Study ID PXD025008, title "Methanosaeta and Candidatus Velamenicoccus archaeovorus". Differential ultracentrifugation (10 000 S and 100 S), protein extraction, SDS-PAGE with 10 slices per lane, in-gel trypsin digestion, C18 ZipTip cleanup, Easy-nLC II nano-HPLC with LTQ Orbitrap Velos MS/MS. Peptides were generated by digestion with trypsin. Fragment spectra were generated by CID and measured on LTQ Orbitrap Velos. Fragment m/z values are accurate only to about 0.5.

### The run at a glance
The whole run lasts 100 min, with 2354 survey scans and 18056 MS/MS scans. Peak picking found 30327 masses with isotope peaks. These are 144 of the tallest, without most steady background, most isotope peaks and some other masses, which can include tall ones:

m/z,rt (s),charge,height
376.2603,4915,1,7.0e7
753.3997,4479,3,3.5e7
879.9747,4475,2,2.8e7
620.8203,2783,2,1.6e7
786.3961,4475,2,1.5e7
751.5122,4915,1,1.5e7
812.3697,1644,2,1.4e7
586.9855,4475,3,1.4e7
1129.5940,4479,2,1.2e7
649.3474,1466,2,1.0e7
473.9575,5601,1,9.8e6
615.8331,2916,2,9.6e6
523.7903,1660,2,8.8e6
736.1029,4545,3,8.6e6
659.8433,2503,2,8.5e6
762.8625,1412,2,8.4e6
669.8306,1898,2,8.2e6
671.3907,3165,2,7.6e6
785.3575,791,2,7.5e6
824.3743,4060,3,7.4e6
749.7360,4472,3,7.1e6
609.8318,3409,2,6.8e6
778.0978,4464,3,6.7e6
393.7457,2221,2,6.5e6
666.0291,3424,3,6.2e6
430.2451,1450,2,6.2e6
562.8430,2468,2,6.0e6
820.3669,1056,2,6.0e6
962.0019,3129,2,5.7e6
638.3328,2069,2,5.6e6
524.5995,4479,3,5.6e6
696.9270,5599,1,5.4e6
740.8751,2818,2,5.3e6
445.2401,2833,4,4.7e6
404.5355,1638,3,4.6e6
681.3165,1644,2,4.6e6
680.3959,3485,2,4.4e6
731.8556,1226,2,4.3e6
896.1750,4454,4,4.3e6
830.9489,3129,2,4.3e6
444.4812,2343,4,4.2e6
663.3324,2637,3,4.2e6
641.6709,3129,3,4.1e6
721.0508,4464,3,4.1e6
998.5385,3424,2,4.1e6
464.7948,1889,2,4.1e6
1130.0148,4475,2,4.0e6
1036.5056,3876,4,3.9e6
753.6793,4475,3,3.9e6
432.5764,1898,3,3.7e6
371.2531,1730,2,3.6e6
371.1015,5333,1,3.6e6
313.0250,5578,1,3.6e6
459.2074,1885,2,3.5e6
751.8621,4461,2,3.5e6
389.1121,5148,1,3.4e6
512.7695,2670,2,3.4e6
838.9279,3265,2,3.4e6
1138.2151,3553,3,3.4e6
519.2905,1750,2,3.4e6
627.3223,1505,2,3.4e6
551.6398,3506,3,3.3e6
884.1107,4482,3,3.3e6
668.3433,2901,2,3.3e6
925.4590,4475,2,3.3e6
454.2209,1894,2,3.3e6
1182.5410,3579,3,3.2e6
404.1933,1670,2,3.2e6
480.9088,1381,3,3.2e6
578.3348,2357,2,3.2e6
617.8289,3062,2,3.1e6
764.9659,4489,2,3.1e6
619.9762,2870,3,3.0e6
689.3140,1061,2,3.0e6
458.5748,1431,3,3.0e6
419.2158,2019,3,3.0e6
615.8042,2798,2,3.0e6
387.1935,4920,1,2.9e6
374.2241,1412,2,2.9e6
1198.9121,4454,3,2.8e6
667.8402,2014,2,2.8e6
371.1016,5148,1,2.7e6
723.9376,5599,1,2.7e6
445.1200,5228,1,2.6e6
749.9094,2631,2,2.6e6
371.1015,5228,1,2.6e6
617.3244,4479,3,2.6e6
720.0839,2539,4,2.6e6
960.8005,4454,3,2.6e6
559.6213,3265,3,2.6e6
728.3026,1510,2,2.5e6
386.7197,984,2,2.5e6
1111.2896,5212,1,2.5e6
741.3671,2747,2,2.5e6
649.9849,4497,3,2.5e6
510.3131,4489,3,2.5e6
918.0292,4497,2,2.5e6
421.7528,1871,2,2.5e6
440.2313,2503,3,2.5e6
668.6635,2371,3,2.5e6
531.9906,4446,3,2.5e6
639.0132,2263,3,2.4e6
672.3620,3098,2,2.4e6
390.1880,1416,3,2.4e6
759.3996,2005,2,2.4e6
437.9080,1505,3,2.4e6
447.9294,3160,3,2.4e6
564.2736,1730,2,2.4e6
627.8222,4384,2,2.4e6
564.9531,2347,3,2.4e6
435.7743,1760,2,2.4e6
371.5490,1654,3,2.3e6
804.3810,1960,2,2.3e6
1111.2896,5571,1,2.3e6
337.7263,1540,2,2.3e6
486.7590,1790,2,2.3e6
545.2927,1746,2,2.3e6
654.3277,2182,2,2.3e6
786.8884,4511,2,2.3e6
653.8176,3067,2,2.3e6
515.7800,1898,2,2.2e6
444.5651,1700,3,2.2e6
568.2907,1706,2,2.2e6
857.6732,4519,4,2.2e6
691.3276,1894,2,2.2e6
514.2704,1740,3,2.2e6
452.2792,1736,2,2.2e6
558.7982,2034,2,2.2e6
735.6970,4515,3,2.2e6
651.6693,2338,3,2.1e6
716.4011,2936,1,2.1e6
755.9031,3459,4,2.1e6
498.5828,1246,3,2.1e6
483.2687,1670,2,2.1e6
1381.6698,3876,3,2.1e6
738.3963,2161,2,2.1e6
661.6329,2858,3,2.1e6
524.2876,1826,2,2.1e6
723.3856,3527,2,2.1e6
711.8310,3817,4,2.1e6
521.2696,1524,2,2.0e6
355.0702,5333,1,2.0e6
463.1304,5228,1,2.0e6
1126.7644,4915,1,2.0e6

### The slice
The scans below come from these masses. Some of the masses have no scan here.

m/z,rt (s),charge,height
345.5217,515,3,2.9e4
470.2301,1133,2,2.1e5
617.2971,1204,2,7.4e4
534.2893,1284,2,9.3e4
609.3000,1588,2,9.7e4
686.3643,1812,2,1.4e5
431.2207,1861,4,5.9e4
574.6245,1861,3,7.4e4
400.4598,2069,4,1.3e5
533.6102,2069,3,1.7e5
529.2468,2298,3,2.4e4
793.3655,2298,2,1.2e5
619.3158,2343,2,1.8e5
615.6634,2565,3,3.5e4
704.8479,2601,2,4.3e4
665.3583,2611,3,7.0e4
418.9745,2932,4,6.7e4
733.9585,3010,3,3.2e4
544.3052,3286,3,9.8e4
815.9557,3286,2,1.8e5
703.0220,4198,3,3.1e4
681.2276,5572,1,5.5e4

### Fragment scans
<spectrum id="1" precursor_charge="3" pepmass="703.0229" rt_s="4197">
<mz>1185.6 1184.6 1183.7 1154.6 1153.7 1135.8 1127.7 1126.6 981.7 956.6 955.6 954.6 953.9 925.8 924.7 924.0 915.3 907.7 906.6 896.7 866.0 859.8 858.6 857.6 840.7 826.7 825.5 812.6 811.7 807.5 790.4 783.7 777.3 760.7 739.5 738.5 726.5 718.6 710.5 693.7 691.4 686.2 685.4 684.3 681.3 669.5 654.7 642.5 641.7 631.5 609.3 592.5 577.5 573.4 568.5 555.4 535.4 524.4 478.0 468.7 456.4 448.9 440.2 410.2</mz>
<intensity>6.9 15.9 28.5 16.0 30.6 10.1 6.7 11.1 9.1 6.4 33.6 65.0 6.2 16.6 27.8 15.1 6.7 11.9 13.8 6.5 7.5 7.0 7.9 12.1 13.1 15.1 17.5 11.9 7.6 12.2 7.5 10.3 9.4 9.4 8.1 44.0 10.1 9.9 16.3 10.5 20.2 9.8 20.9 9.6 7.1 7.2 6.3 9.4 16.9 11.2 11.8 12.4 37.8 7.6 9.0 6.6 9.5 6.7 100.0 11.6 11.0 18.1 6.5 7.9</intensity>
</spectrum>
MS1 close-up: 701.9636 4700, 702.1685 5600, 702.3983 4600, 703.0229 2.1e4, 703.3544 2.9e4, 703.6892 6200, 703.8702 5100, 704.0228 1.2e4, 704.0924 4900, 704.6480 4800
Putative peptide: EKGIGGPWVGGDPFTSDIFK (confidence 99%)
What each peak is: 478.0 y8^2; 524.4 b6-H2O; 535.4 y9^2; 568.5 b12-H2O^2; 577.5 b12^2; 592.5 y11^2; 609.3 y5; 710.5 y6; 783.7 y14^2; 807.5 b8-H2O; 825.5 b8; 840.7 y16^2; 857.6 y7; 858.6 y7 13C; 906.6 b9-H2O; 924.7 b9; 954.6 y8; 955.6 y8 13C; 1126.6 y10; 1127.7 y10 13C; 1153.7 b12; 1154.6 b12 13C; 1183.7 y11; 1184.6 y11 13C

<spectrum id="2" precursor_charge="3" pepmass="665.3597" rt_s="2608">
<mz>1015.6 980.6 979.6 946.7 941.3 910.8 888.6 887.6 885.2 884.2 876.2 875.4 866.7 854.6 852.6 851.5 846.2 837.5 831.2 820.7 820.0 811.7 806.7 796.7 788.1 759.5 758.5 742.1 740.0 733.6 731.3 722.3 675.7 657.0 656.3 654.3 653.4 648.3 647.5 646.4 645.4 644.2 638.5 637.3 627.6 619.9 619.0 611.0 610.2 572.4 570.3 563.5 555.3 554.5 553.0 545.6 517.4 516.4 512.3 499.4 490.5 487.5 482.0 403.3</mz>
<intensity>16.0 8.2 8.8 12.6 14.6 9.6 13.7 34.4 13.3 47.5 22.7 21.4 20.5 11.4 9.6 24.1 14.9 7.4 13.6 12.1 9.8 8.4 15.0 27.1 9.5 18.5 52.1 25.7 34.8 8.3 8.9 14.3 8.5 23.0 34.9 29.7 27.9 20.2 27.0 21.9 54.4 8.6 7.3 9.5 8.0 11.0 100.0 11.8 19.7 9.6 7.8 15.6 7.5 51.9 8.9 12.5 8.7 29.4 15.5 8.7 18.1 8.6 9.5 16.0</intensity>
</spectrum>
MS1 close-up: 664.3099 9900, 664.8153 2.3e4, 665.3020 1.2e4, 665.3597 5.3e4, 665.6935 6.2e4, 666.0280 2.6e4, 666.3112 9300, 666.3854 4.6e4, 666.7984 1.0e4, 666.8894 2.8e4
Putative peptide: LNQRPLEQQEIELVER (confidence 99%)
What each peak is: 403.3 y3; 490.5 b8^2; 512.3 b4; 516.4 y4; 517.4 y4 13C; 554.5 b9^2; 572.4 y9^2; 619.0 b10^2; 645.4 y5; 646.4 y5 13C; 675.7 b11^2; 740.0 b12^2; 742.1 y12^2; 758.5 y6; 759.5 y6 13C; 796.7 b13^2; 820.0 y13^2; 846.2 b14^2; 851.5 b7; 852.6 b7 13C; 884.2 y14^2; 887.6 y7; 888.6 y7 13C; 910.8 b15^2; 941.3 y15^2; 979.6 b8; 1015.6 y8

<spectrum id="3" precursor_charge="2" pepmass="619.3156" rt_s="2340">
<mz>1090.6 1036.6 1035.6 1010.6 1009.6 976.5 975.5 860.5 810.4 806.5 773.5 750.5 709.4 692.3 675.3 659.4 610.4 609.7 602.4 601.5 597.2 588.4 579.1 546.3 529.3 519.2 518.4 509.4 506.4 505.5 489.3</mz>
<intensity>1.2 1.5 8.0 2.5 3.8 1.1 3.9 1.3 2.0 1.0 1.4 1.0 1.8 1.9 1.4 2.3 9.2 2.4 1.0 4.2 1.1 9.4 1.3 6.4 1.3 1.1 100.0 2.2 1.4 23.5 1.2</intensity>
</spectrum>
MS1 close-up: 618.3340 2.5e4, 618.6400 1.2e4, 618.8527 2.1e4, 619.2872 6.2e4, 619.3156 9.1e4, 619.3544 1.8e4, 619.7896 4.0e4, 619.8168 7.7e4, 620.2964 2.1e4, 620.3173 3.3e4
Putative peptide: TTPGATGFIGMGK (confidence 90%)
What each peak is: 505.5 y5; 506.4 y5 13C; 509.4 y11-H2O^2; 518.4 y11^2; 529.3 b6; 610.4 p-H2O^2; 810.4 y8; 1035.6 y11; 1036.6 y11 13C

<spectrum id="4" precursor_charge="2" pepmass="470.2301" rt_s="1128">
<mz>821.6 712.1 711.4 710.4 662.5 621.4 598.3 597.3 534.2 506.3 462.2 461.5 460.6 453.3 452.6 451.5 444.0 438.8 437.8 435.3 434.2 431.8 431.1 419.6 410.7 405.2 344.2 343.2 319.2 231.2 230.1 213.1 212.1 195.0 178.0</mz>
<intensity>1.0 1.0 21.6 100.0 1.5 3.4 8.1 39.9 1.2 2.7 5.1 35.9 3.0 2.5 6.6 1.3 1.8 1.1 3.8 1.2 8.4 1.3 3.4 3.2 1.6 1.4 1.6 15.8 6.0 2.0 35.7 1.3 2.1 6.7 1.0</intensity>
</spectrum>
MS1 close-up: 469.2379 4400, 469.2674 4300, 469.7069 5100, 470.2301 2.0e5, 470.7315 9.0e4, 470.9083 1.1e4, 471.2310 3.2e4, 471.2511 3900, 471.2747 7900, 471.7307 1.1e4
Putative peptide: no peptide assigned

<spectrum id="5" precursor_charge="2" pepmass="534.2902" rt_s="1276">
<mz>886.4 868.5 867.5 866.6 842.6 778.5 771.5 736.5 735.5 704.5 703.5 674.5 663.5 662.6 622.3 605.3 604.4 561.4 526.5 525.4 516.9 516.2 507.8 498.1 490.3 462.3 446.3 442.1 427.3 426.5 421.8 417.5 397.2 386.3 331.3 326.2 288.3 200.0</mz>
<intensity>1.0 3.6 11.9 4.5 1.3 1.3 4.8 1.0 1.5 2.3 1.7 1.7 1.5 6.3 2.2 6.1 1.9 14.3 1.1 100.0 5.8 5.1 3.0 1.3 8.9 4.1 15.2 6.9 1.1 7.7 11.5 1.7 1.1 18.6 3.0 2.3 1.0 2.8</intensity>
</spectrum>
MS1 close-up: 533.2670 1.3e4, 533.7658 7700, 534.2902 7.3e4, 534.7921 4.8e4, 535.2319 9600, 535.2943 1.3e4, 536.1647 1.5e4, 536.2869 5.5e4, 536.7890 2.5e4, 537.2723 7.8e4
Putative peptide: QPAPLDPTTK (confidence 90%)
What each peak is: 331.3 y3-H2O; 386.3 y7^2; 421.8 y8^2; 446.3 y4; 490.3 b5-NH3; 525.4 p-H2O^2; 561.4 y5; 605.3 b6-NH3; 622.3 b6; 771.5 y7

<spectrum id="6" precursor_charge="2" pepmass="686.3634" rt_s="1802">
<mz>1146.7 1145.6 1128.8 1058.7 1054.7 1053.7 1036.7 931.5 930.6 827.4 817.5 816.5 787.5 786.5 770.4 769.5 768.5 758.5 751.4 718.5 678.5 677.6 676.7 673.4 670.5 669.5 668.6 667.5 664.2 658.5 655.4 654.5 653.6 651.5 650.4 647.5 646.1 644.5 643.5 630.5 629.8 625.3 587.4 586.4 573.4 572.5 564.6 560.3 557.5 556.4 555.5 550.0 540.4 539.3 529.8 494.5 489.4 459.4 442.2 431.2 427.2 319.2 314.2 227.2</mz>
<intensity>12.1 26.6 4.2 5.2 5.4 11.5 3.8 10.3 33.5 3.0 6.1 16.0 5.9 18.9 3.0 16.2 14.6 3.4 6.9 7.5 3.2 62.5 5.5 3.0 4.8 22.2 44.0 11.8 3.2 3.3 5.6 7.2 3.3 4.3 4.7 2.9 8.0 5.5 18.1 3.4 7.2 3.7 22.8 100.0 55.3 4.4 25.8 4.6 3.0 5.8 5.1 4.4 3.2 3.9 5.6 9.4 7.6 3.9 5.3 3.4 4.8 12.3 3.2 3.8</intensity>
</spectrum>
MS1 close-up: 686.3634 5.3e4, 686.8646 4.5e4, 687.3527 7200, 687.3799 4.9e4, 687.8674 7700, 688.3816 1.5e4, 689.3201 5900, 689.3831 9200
Putative peptide: ILSQNETPGLGSR (confidence 99%)
What each peak is: 227.2 b2; 314.2 b3; 319.2 y3; 489.4 y5; 539.3 b5-NH3; 556.4 b5; 564.6 y11-H2O^2; 573.4 y11^2; 586.4 y6; 587.4 y6 13C; 667.5 b6-H2O; 677.6 p-H2O^2; 758.5 a7; 768.5 b7-H2O; 769.5 b7-NH3; 770.4 b7-NH3 13C; 786.5 b7; 787.5 b7 13C; 816.5 y8; 817.5 y8 13C; 930.6 y9; 931.5 y9 13C; 1036.7 b10-NH3; 1053.7 b10; 1054.7 b10 13C; 1058.7 y10; 1145.6 y11; 1146.7 y11 13C

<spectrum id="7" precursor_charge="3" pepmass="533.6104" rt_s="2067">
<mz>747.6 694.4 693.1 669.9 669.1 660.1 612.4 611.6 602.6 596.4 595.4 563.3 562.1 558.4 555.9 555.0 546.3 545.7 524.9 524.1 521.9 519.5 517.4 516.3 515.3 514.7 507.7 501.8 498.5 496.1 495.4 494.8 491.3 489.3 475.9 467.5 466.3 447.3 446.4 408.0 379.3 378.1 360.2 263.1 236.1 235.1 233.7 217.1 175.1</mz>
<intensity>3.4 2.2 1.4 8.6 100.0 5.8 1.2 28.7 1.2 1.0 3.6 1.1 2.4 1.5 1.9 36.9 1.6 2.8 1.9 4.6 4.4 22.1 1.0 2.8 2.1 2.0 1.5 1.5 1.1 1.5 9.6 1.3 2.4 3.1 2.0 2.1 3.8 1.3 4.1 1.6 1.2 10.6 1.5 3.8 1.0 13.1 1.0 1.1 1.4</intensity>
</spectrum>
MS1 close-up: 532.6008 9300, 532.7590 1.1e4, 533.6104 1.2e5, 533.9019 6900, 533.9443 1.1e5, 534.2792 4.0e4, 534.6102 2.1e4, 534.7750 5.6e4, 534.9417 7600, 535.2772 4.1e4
Putative peptide: DFDLASQKVEYKR (confidence 99%)
What each peak is: 235.1 a2; 263.1 b2; 378.1 b3; 466.3 y3; 491.3 b4; 495.4 y12^3; 519.5 y8^2; 555.0 y9^2; 562.1 b5; 563.3 b5 13C; 595.4 y4; 596.4 y4 13C; 611.6 y10^2; 669.1 y11^2; 694.4 y5

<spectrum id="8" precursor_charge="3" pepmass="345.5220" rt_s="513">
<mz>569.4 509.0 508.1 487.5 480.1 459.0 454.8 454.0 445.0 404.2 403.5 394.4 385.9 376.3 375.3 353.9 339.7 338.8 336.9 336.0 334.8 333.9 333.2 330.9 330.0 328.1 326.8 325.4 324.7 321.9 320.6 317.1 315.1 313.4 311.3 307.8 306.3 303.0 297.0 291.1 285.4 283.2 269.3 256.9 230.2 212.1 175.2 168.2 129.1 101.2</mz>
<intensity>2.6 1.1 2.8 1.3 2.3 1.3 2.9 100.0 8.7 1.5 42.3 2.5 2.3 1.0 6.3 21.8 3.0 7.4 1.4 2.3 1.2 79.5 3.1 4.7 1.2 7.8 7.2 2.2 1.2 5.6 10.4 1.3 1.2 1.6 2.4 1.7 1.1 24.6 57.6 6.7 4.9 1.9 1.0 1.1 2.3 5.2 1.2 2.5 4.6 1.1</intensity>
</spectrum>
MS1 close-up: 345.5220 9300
Putative peptide: GATVHGHSLR (confidence 99%)
What each peak is: 129.1 b2; 212.1 b3-H2O; 230.2 b3; 285.4 y5^2; 303.0 y8^3; 311.3 b4-H2O; 320.6 y9-H2O^3; 330.9 b7^2; 353.9 y6^2; 375.3 y3; 376.3 y3 13C; 403.5 y7^2; 445.0 y8-H2O^2; 454.0 y8^2; 569.4 y5

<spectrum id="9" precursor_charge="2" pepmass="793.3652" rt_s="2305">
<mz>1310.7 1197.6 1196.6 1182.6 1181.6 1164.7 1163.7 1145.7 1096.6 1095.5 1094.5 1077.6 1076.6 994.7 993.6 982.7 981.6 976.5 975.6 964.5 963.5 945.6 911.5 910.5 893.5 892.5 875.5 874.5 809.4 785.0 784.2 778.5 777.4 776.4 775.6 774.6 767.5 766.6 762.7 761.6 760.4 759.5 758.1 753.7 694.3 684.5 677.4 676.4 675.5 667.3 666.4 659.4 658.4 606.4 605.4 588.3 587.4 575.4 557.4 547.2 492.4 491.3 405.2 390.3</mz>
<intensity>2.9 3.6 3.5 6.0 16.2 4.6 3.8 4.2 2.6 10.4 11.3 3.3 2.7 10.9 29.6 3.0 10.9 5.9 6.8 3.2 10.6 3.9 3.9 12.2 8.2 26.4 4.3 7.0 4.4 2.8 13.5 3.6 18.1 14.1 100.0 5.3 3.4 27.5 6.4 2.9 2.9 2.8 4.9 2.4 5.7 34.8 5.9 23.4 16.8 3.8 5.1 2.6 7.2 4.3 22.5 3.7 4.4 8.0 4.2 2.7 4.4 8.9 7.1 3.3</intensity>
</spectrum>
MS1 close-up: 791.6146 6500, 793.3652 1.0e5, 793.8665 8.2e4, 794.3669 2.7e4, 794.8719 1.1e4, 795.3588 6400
Putative peptide: AFWSTTDTANTNTR (confidence 99%)
What each peak is: 390.3 y3; 405.2 b3; 491.3 y4; 575.4 b5-H2O; 587.4 y5-H2O; 605.4 y5; 606.4 y5 13C; 658.4 y6-H2O; 666.4 a6; 675.5 y12-H2O^2; 676.4 y6 or b6-H2O; 684.5 y12^2; 694.3 b6; 759.5 y7-H2O; 760.4 y7-NH3; 777.4 y7; 778.5 y7 13C; 784.2 p-H2O^2; 809.4 b7; 874.5 y8-H2O; 892.5 y8; 893.5 y8 13C; 910.5 b8; 911.5 b8 13C; 963.5 b9-H2O; 964.5 b9-H2O 13C; 981.6 b9; 982.7 b9 13C; 993.6 y9; 994.7 y9 13C; 1076.6 y10-H2O; 1094.5 y10; 1181.6 y11; 1182.6 y11 13C; 1196.6 b11; 1310.7 b12

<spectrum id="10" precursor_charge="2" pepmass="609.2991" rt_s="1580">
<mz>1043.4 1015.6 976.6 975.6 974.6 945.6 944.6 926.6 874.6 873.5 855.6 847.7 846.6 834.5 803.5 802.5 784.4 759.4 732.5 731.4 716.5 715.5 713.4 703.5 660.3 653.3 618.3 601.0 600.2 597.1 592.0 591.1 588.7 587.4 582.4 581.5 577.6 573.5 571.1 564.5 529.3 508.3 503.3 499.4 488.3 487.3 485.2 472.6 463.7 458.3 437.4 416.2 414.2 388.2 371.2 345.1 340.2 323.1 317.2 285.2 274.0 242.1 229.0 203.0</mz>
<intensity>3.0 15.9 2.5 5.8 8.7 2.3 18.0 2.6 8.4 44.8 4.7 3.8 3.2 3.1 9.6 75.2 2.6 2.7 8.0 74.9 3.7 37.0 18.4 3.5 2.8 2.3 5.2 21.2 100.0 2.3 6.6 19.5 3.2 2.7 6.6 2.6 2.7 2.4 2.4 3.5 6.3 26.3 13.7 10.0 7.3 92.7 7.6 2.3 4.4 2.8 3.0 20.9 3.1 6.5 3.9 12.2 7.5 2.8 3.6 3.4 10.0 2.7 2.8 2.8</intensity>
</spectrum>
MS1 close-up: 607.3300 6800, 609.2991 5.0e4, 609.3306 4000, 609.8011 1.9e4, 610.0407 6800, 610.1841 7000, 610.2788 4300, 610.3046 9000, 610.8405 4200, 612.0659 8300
Putative peptide: AMAAASDLPNTR (confidence 99%)
What each peak is: 274.0 b3; 317.2 a4; 345.1 b4; 388.2 a5; 416.2 b5; 437.4 y8^2; 485.2 b6-H2O; 487.3 y4; 488.3 y4 13C; 499.4 y10-H2O^2; 503.3 b6; 508.3 y10^2; 582.4 y5-H2O; 600.2 p-H2O^2; 618.3 b7; 713.4 b8-H2O; 715.5 y6; 716.5 y6 13C; 731.4 b8; 732.5 b8 13C; 784.4 y7-H2O; 802.5 y7; 803.5 y7 13C; 855.6 y8-H2O; 873.5 y8; 874.6 y8 13C; 926.6 y9-H2O; 944.6 y9; 945.6 y9 13C; 1015.6 y10

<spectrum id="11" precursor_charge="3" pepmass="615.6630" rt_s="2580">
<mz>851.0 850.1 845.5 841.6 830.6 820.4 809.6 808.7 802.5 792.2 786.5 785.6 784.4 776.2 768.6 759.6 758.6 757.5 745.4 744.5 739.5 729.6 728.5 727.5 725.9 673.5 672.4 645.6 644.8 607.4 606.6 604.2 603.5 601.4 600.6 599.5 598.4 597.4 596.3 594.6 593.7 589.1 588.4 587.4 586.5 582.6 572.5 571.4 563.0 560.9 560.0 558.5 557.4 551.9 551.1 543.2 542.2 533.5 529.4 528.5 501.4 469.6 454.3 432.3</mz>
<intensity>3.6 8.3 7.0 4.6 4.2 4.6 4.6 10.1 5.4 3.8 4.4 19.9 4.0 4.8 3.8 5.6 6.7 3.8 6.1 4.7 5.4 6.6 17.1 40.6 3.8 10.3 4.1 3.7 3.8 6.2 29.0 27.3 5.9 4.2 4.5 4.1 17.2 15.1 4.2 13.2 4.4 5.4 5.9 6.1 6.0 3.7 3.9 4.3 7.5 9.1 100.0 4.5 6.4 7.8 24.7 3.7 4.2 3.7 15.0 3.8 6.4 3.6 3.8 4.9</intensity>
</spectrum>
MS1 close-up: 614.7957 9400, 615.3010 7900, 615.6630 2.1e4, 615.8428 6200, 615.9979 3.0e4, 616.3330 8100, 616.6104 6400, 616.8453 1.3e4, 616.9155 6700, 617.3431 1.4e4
Putative peptide: IKSDLGLPNSM[Oxidation]LQDAVK (confidence 98%)
What each peak is: 432.3 y4; 529.4 a5; 557.4 b5; 560.0 y10^2; 597.4 b6-NH3; 673.5 y6; 727.5 b7; 728.5 b7 13C; 850.1 b16^2

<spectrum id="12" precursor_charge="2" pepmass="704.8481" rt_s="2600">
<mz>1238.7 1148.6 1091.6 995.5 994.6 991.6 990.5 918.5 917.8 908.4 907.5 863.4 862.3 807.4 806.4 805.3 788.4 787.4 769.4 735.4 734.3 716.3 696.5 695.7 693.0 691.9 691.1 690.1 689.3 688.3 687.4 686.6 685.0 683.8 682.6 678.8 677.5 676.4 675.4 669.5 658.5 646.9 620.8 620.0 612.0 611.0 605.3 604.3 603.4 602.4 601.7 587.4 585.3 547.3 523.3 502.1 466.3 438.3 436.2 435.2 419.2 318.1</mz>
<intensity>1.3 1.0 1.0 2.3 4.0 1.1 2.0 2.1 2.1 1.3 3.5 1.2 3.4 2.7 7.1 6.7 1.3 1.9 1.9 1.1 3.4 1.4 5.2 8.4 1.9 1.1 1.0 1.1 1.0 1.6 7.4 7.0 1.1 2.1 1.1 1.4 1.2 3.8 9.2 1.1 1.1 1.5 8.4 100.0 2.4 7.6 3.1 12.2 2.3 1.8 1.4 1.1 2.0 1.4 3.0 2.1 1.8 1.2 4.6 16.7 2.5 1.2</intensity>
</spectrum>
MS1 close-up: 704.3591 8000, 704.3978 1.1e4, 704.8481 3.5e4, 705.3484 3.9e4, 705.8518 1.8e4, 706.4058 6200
Putative peptide: GLPFSTMAGQTGGGK (confidence 99%)
What each peak is: 419.2 y5; 502.1 b5; 585.3 b6-H2O; 603.4 b6; 604.3 y7; 605.3 y7 13C; 620.0 y13^2; 675.4 y8; 695.7 p-H2O^2; 734.3 b7; 735.4 b7 13C; 805.3 b8; 806.4 y9; 807.4 y9 13C; 862.3 b9; 863.4 b9 13C; 907.5 y10; 908.4 y10 13C; 990.5 b10; 991.6 b10 13C; 994.6 y11; 995.5 y11 13C

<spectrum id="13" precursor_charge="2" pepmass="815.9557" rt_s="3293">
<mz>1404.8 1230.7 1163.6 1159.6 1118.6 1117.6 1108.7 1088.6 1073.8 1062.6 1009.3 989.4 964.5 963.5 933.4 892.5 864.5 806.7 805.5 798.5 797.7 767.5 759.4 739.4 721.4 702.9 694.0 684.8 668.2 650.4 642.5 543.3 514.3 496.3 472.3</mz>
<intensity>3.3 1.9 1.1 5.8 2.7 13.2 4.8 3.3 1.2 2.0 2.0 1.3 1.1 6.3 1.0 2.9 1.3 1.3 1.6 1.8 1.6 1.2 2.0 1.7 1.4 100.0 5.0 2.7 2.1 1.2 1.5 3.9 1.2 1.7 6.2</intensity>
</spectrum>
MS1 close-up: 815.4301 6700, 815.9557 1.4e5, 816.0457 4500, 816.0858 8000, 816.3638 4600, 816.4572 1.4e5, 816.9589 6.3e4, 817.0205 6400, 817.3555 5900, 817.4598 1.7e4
Putative peptide: ILPGSTVASYVAPLDK (confidence 99%)
What each peak is: 472.3 y4; 543.3 y5; 694.0 y14-H2O^2; 702.9 y14^2; 739.4 b8; 892.5 y8; 963.5 y9; 964.5 y9 13C; 1088.6 b11; 1159.6 b12; 1404.8 y14

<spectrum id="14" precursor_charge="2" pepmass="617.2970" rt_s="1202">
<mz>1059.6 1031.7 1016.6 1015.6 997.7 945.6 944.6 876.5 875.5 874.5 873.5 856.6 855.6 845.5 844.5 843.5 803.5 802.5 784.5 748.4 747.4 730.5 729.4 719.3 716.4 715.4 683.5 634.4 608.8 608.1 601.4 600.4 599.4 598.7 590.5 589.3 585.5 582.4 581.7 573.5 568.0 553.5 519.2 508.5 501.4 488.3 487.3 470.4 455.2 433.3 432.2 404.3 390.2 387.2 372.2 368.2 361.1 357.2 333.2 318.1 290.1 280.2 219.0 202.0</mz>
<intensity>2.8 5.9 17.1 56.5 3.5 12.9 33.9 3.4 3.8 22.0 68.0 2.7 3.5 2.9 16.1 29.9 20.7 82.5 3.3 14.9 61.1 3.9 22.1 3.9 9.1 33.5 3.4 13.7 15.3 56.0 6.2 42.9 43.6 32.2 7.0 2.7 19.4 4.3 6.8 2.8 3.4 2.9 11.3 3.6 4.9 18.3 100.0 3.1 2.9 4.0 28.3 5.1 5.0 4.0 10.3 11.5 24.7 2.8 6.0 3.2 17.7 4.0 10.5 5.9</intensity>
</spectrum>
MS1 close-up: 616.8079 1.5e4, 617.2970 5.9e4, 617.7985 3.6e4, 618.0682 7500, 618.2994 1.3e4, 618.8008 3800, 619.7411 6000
Against scan 10, this peptide measures about 16.00 Da heavier. Shared peaks include scan 10's y4, y6, y7, y8, y9, y10 and y10^2. Shifted by that mass: scan 10's b3 to 290.1, b4 to 361.1, b5 to 432.2, b6 to 519.2, b7 to 634.4.
Putative peptide: AM[Oxidation]AAASDLPNTR (confidence 99%)
What each peak is: 219.0 b2; 290.1 b3; 333.2 a4; 361.1 b4; 372.2 y3-H2O; 390.2 y3; 404.3 a5; 432.2 b5; 433.3 b5 13C; 470.4 y4-NH3; 487.3 y4; 488.3 y4 13C; 501.4 b6-H2O; 508.5 y10^2; 519.2 b6; 582.4 y5-H2O; 600.4 y5; 601.4 y5 13C; 608.1 p-H2O^2; 634.4 b7; 715.4 y6; 716.4 y6 13C; 729.4 b8-H2O; 730.5 b8-H2O 13C; 747.4 b8; 748.4 b8 13C; 784.5 y7-H2O; 802.5 y7; 803.5 y7 13C; 873.5 y8; 874.5 y8 13C; 944.6 y9; 945.6 y9 13C; 1015.6 y10; 1016.6 y10 13C; 1059.6 b11

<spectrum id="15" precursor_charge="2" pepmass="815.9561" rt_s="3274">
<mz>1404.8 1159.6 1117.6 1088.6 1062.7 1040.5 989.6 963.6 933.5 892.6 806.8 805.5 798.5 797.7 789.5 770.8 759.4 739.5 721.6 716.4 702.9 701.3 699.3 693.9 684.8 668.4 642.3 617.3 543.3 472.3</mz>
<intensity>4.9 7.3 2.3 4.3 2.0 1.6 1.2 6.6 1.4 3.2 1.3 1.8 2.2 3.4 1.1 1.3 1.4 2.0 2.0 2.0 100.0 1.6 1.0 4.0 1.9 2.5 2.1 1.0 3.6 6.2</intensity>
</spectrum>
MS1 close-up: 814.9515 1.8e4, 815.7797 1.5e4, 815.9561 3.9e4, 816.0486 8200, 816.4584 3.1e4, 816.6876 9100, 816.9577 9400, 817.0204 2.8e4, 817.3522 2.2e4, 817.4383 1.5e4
The same precursor as scan 13 and at about the same time. Recurring here: that scan's b11, b12, y4, y5, y8, y9, y14 and y14^2.
Putative peptide: ILPGSTVASYVAPLDK (confidence 99%)
What each peak is: 472.3 y4; 543.3 y5; 642.3 y6; 668.4 b7; 693.9 y14-H2O^2; 702.9 y14^2; 739.5 b8; 805.5 y7; 892.6 y8; 963.6 y9; 989.6 b10; 1088.6 b11; 1159.6 b12; 1404.8 y14

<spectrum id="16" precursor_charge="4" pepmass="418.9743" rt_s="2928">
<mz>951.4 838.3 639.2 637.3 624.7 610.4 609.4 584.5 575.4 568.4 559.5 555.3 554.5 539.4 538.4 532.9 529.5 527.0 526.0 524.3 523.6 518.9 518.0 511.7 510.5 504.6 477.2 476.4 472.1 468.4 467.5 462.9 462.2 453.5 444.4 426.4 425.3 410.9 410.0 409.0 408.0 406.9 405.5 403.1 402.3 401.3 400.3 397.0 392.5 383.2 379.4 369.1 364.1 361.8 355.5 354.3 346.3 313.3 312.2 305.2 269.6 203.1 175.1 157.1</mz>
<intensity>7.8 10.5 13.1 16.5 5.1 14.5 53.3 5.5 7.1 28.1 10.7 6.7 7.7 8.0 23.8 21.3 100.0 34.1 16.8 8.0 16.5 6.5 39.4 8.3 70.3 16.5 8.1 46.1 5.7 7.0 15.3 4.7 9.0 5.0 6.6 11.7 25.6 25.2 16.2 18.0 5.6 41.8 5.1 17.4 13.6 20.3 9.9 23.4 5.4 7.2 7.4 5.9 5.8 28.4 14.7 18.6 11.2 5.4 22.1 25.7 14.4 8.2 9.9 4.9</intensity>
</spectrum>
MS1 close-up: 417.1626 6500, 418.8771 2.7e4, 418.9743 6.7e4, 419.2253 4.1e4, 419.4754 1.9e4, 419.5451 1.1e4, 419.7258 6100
Putative peptide: SGDHPESQLIAILHR (confidence 99%)
What each peak is: 175.1 y1; 305.2 y5^2; 312.2 y2; 361.8 y6^2; 410.9 b8-H2O^2; 425.3 y3; 476.4 b9^2; 510.5 y13^3; 526.0 y9^2; 529.5 y14^3; 532.9 b10^2; 538.4 y4; 539.4 y4 13C; 559.5 b11-H2O^2; 568.4 b11^2; 609.4 y5; 610.4 y5 13C; 639.2 y11^2; 838.3 b8; 951.4 b9

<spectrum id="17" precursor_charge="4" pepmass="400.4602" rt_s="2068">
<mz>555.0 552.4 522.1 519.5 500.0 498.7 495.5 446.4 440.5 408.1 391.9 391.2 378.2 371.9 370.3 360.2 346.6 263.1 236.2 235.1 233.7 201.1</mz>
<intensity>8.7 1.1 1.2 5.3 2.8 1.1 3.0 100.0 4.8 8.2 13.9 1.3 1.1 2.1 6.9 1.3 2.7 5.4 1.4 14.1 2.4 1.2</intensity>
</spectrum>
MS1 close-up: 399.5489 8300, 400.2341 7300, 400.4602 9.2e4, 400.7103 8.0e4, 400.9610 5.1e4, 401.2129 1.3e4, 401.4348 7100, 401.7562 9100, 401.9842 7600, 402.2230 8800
Same neutral mass as scan 7, in a different charge state and at about the same time. The peaks in common include that scan's b2, y8^2, y9^2 and y12^3.
Putative peptide: DFDLASQKVEYKR (confidence 95%)
What each peak is: 233.7 y3^2; 235.1 a2; 263.1 b2; 346.6 y8^3; 370.3 y9^3; 408.1 y10^3; 446.4 y11^3; 495.5 y12^3; 519.5 y8^2; 555.0 y9^2

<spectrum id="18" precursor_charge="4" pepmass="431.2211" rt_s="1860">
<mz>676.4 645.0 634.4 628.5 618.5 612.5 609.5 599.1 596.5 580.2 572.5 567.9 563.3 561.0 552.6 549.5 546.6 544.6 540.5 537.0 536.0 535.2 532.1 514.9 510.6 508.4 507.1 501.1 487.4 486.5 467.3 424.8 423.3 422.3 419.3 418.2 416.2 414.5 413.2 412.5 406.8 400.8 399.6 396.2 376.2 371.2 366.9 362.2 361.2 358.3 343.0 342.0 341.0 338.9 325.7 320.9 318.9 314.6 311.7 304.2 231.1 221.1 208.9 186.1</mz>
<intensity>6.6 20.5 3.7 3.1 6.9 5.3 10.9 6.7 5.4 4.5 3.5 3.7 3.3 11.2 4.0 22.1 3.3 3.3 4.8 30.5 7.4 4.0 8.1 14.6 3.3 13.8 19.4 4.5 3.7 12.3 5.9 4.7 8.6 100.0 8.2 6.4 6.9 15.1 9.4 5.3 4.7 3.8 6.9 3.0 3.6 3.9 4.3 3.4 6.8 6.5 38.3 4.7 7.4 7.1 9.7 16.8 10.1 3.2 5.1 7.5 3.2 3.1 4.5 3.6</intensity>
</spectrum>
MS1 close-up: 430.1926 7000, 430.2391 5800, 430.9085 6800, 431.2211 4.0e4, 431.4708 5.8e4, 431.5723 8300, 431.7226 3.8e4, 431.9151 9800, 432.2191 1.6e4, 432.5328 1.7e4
Putative peptide: GKTEAYTQVHVFGER (confidence 98%)
What each peak is: 186.1 b2; 325.7 b6^2; 361.2 y3; 416.2 b4; 422.3 y7^2; 486.5 y8^2; 537.0 y9^2; 549.5 b10-H2O^2; 609.5 y10-H2O^2; 645.0 y11-H2O^2

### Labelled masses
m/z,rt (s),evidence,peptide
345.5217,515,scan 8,GATVHGHSLR
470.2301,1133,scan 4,unknown
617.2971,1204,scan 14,AM[Oxidation]AAASDLPNTR
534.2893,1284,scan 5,QPAPLDPTTK
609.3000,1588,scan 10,AMAAASDLPNTR
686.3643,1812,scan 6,ILSQNETPGLGSR
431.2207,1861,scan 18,GKTEAYTQVHVFGER
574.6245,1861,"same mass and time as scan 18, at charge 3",GKTEAYTQVHVFGER
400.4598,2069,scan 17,DFDLASQKVEYKR
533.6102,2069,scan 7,DFDLASQKVEYKR
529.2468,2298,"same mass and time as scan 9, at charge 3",AFWSTTDTANTNTR
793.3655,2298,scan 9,AFWSTTDTANTNTR
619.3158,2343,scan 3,TTPGATGFIGMGK
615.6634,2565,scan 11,IKSDLGLPNSM[Oxidation]LQDAVK
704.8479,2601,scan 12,GLPFSTMAGQTGGGK
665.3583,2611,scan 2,LNQRPLEQQEIELVER
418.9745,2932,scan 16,SGDHPESQLIAILHR
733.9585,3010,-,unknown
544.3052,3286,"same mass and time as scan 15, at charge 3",ILPGSTVASYVAPLDK
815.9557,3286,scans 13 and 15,ILPGSTVASYVAPLDK
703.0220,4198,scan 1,EKGIGGPWVGGDPFTSDIFK
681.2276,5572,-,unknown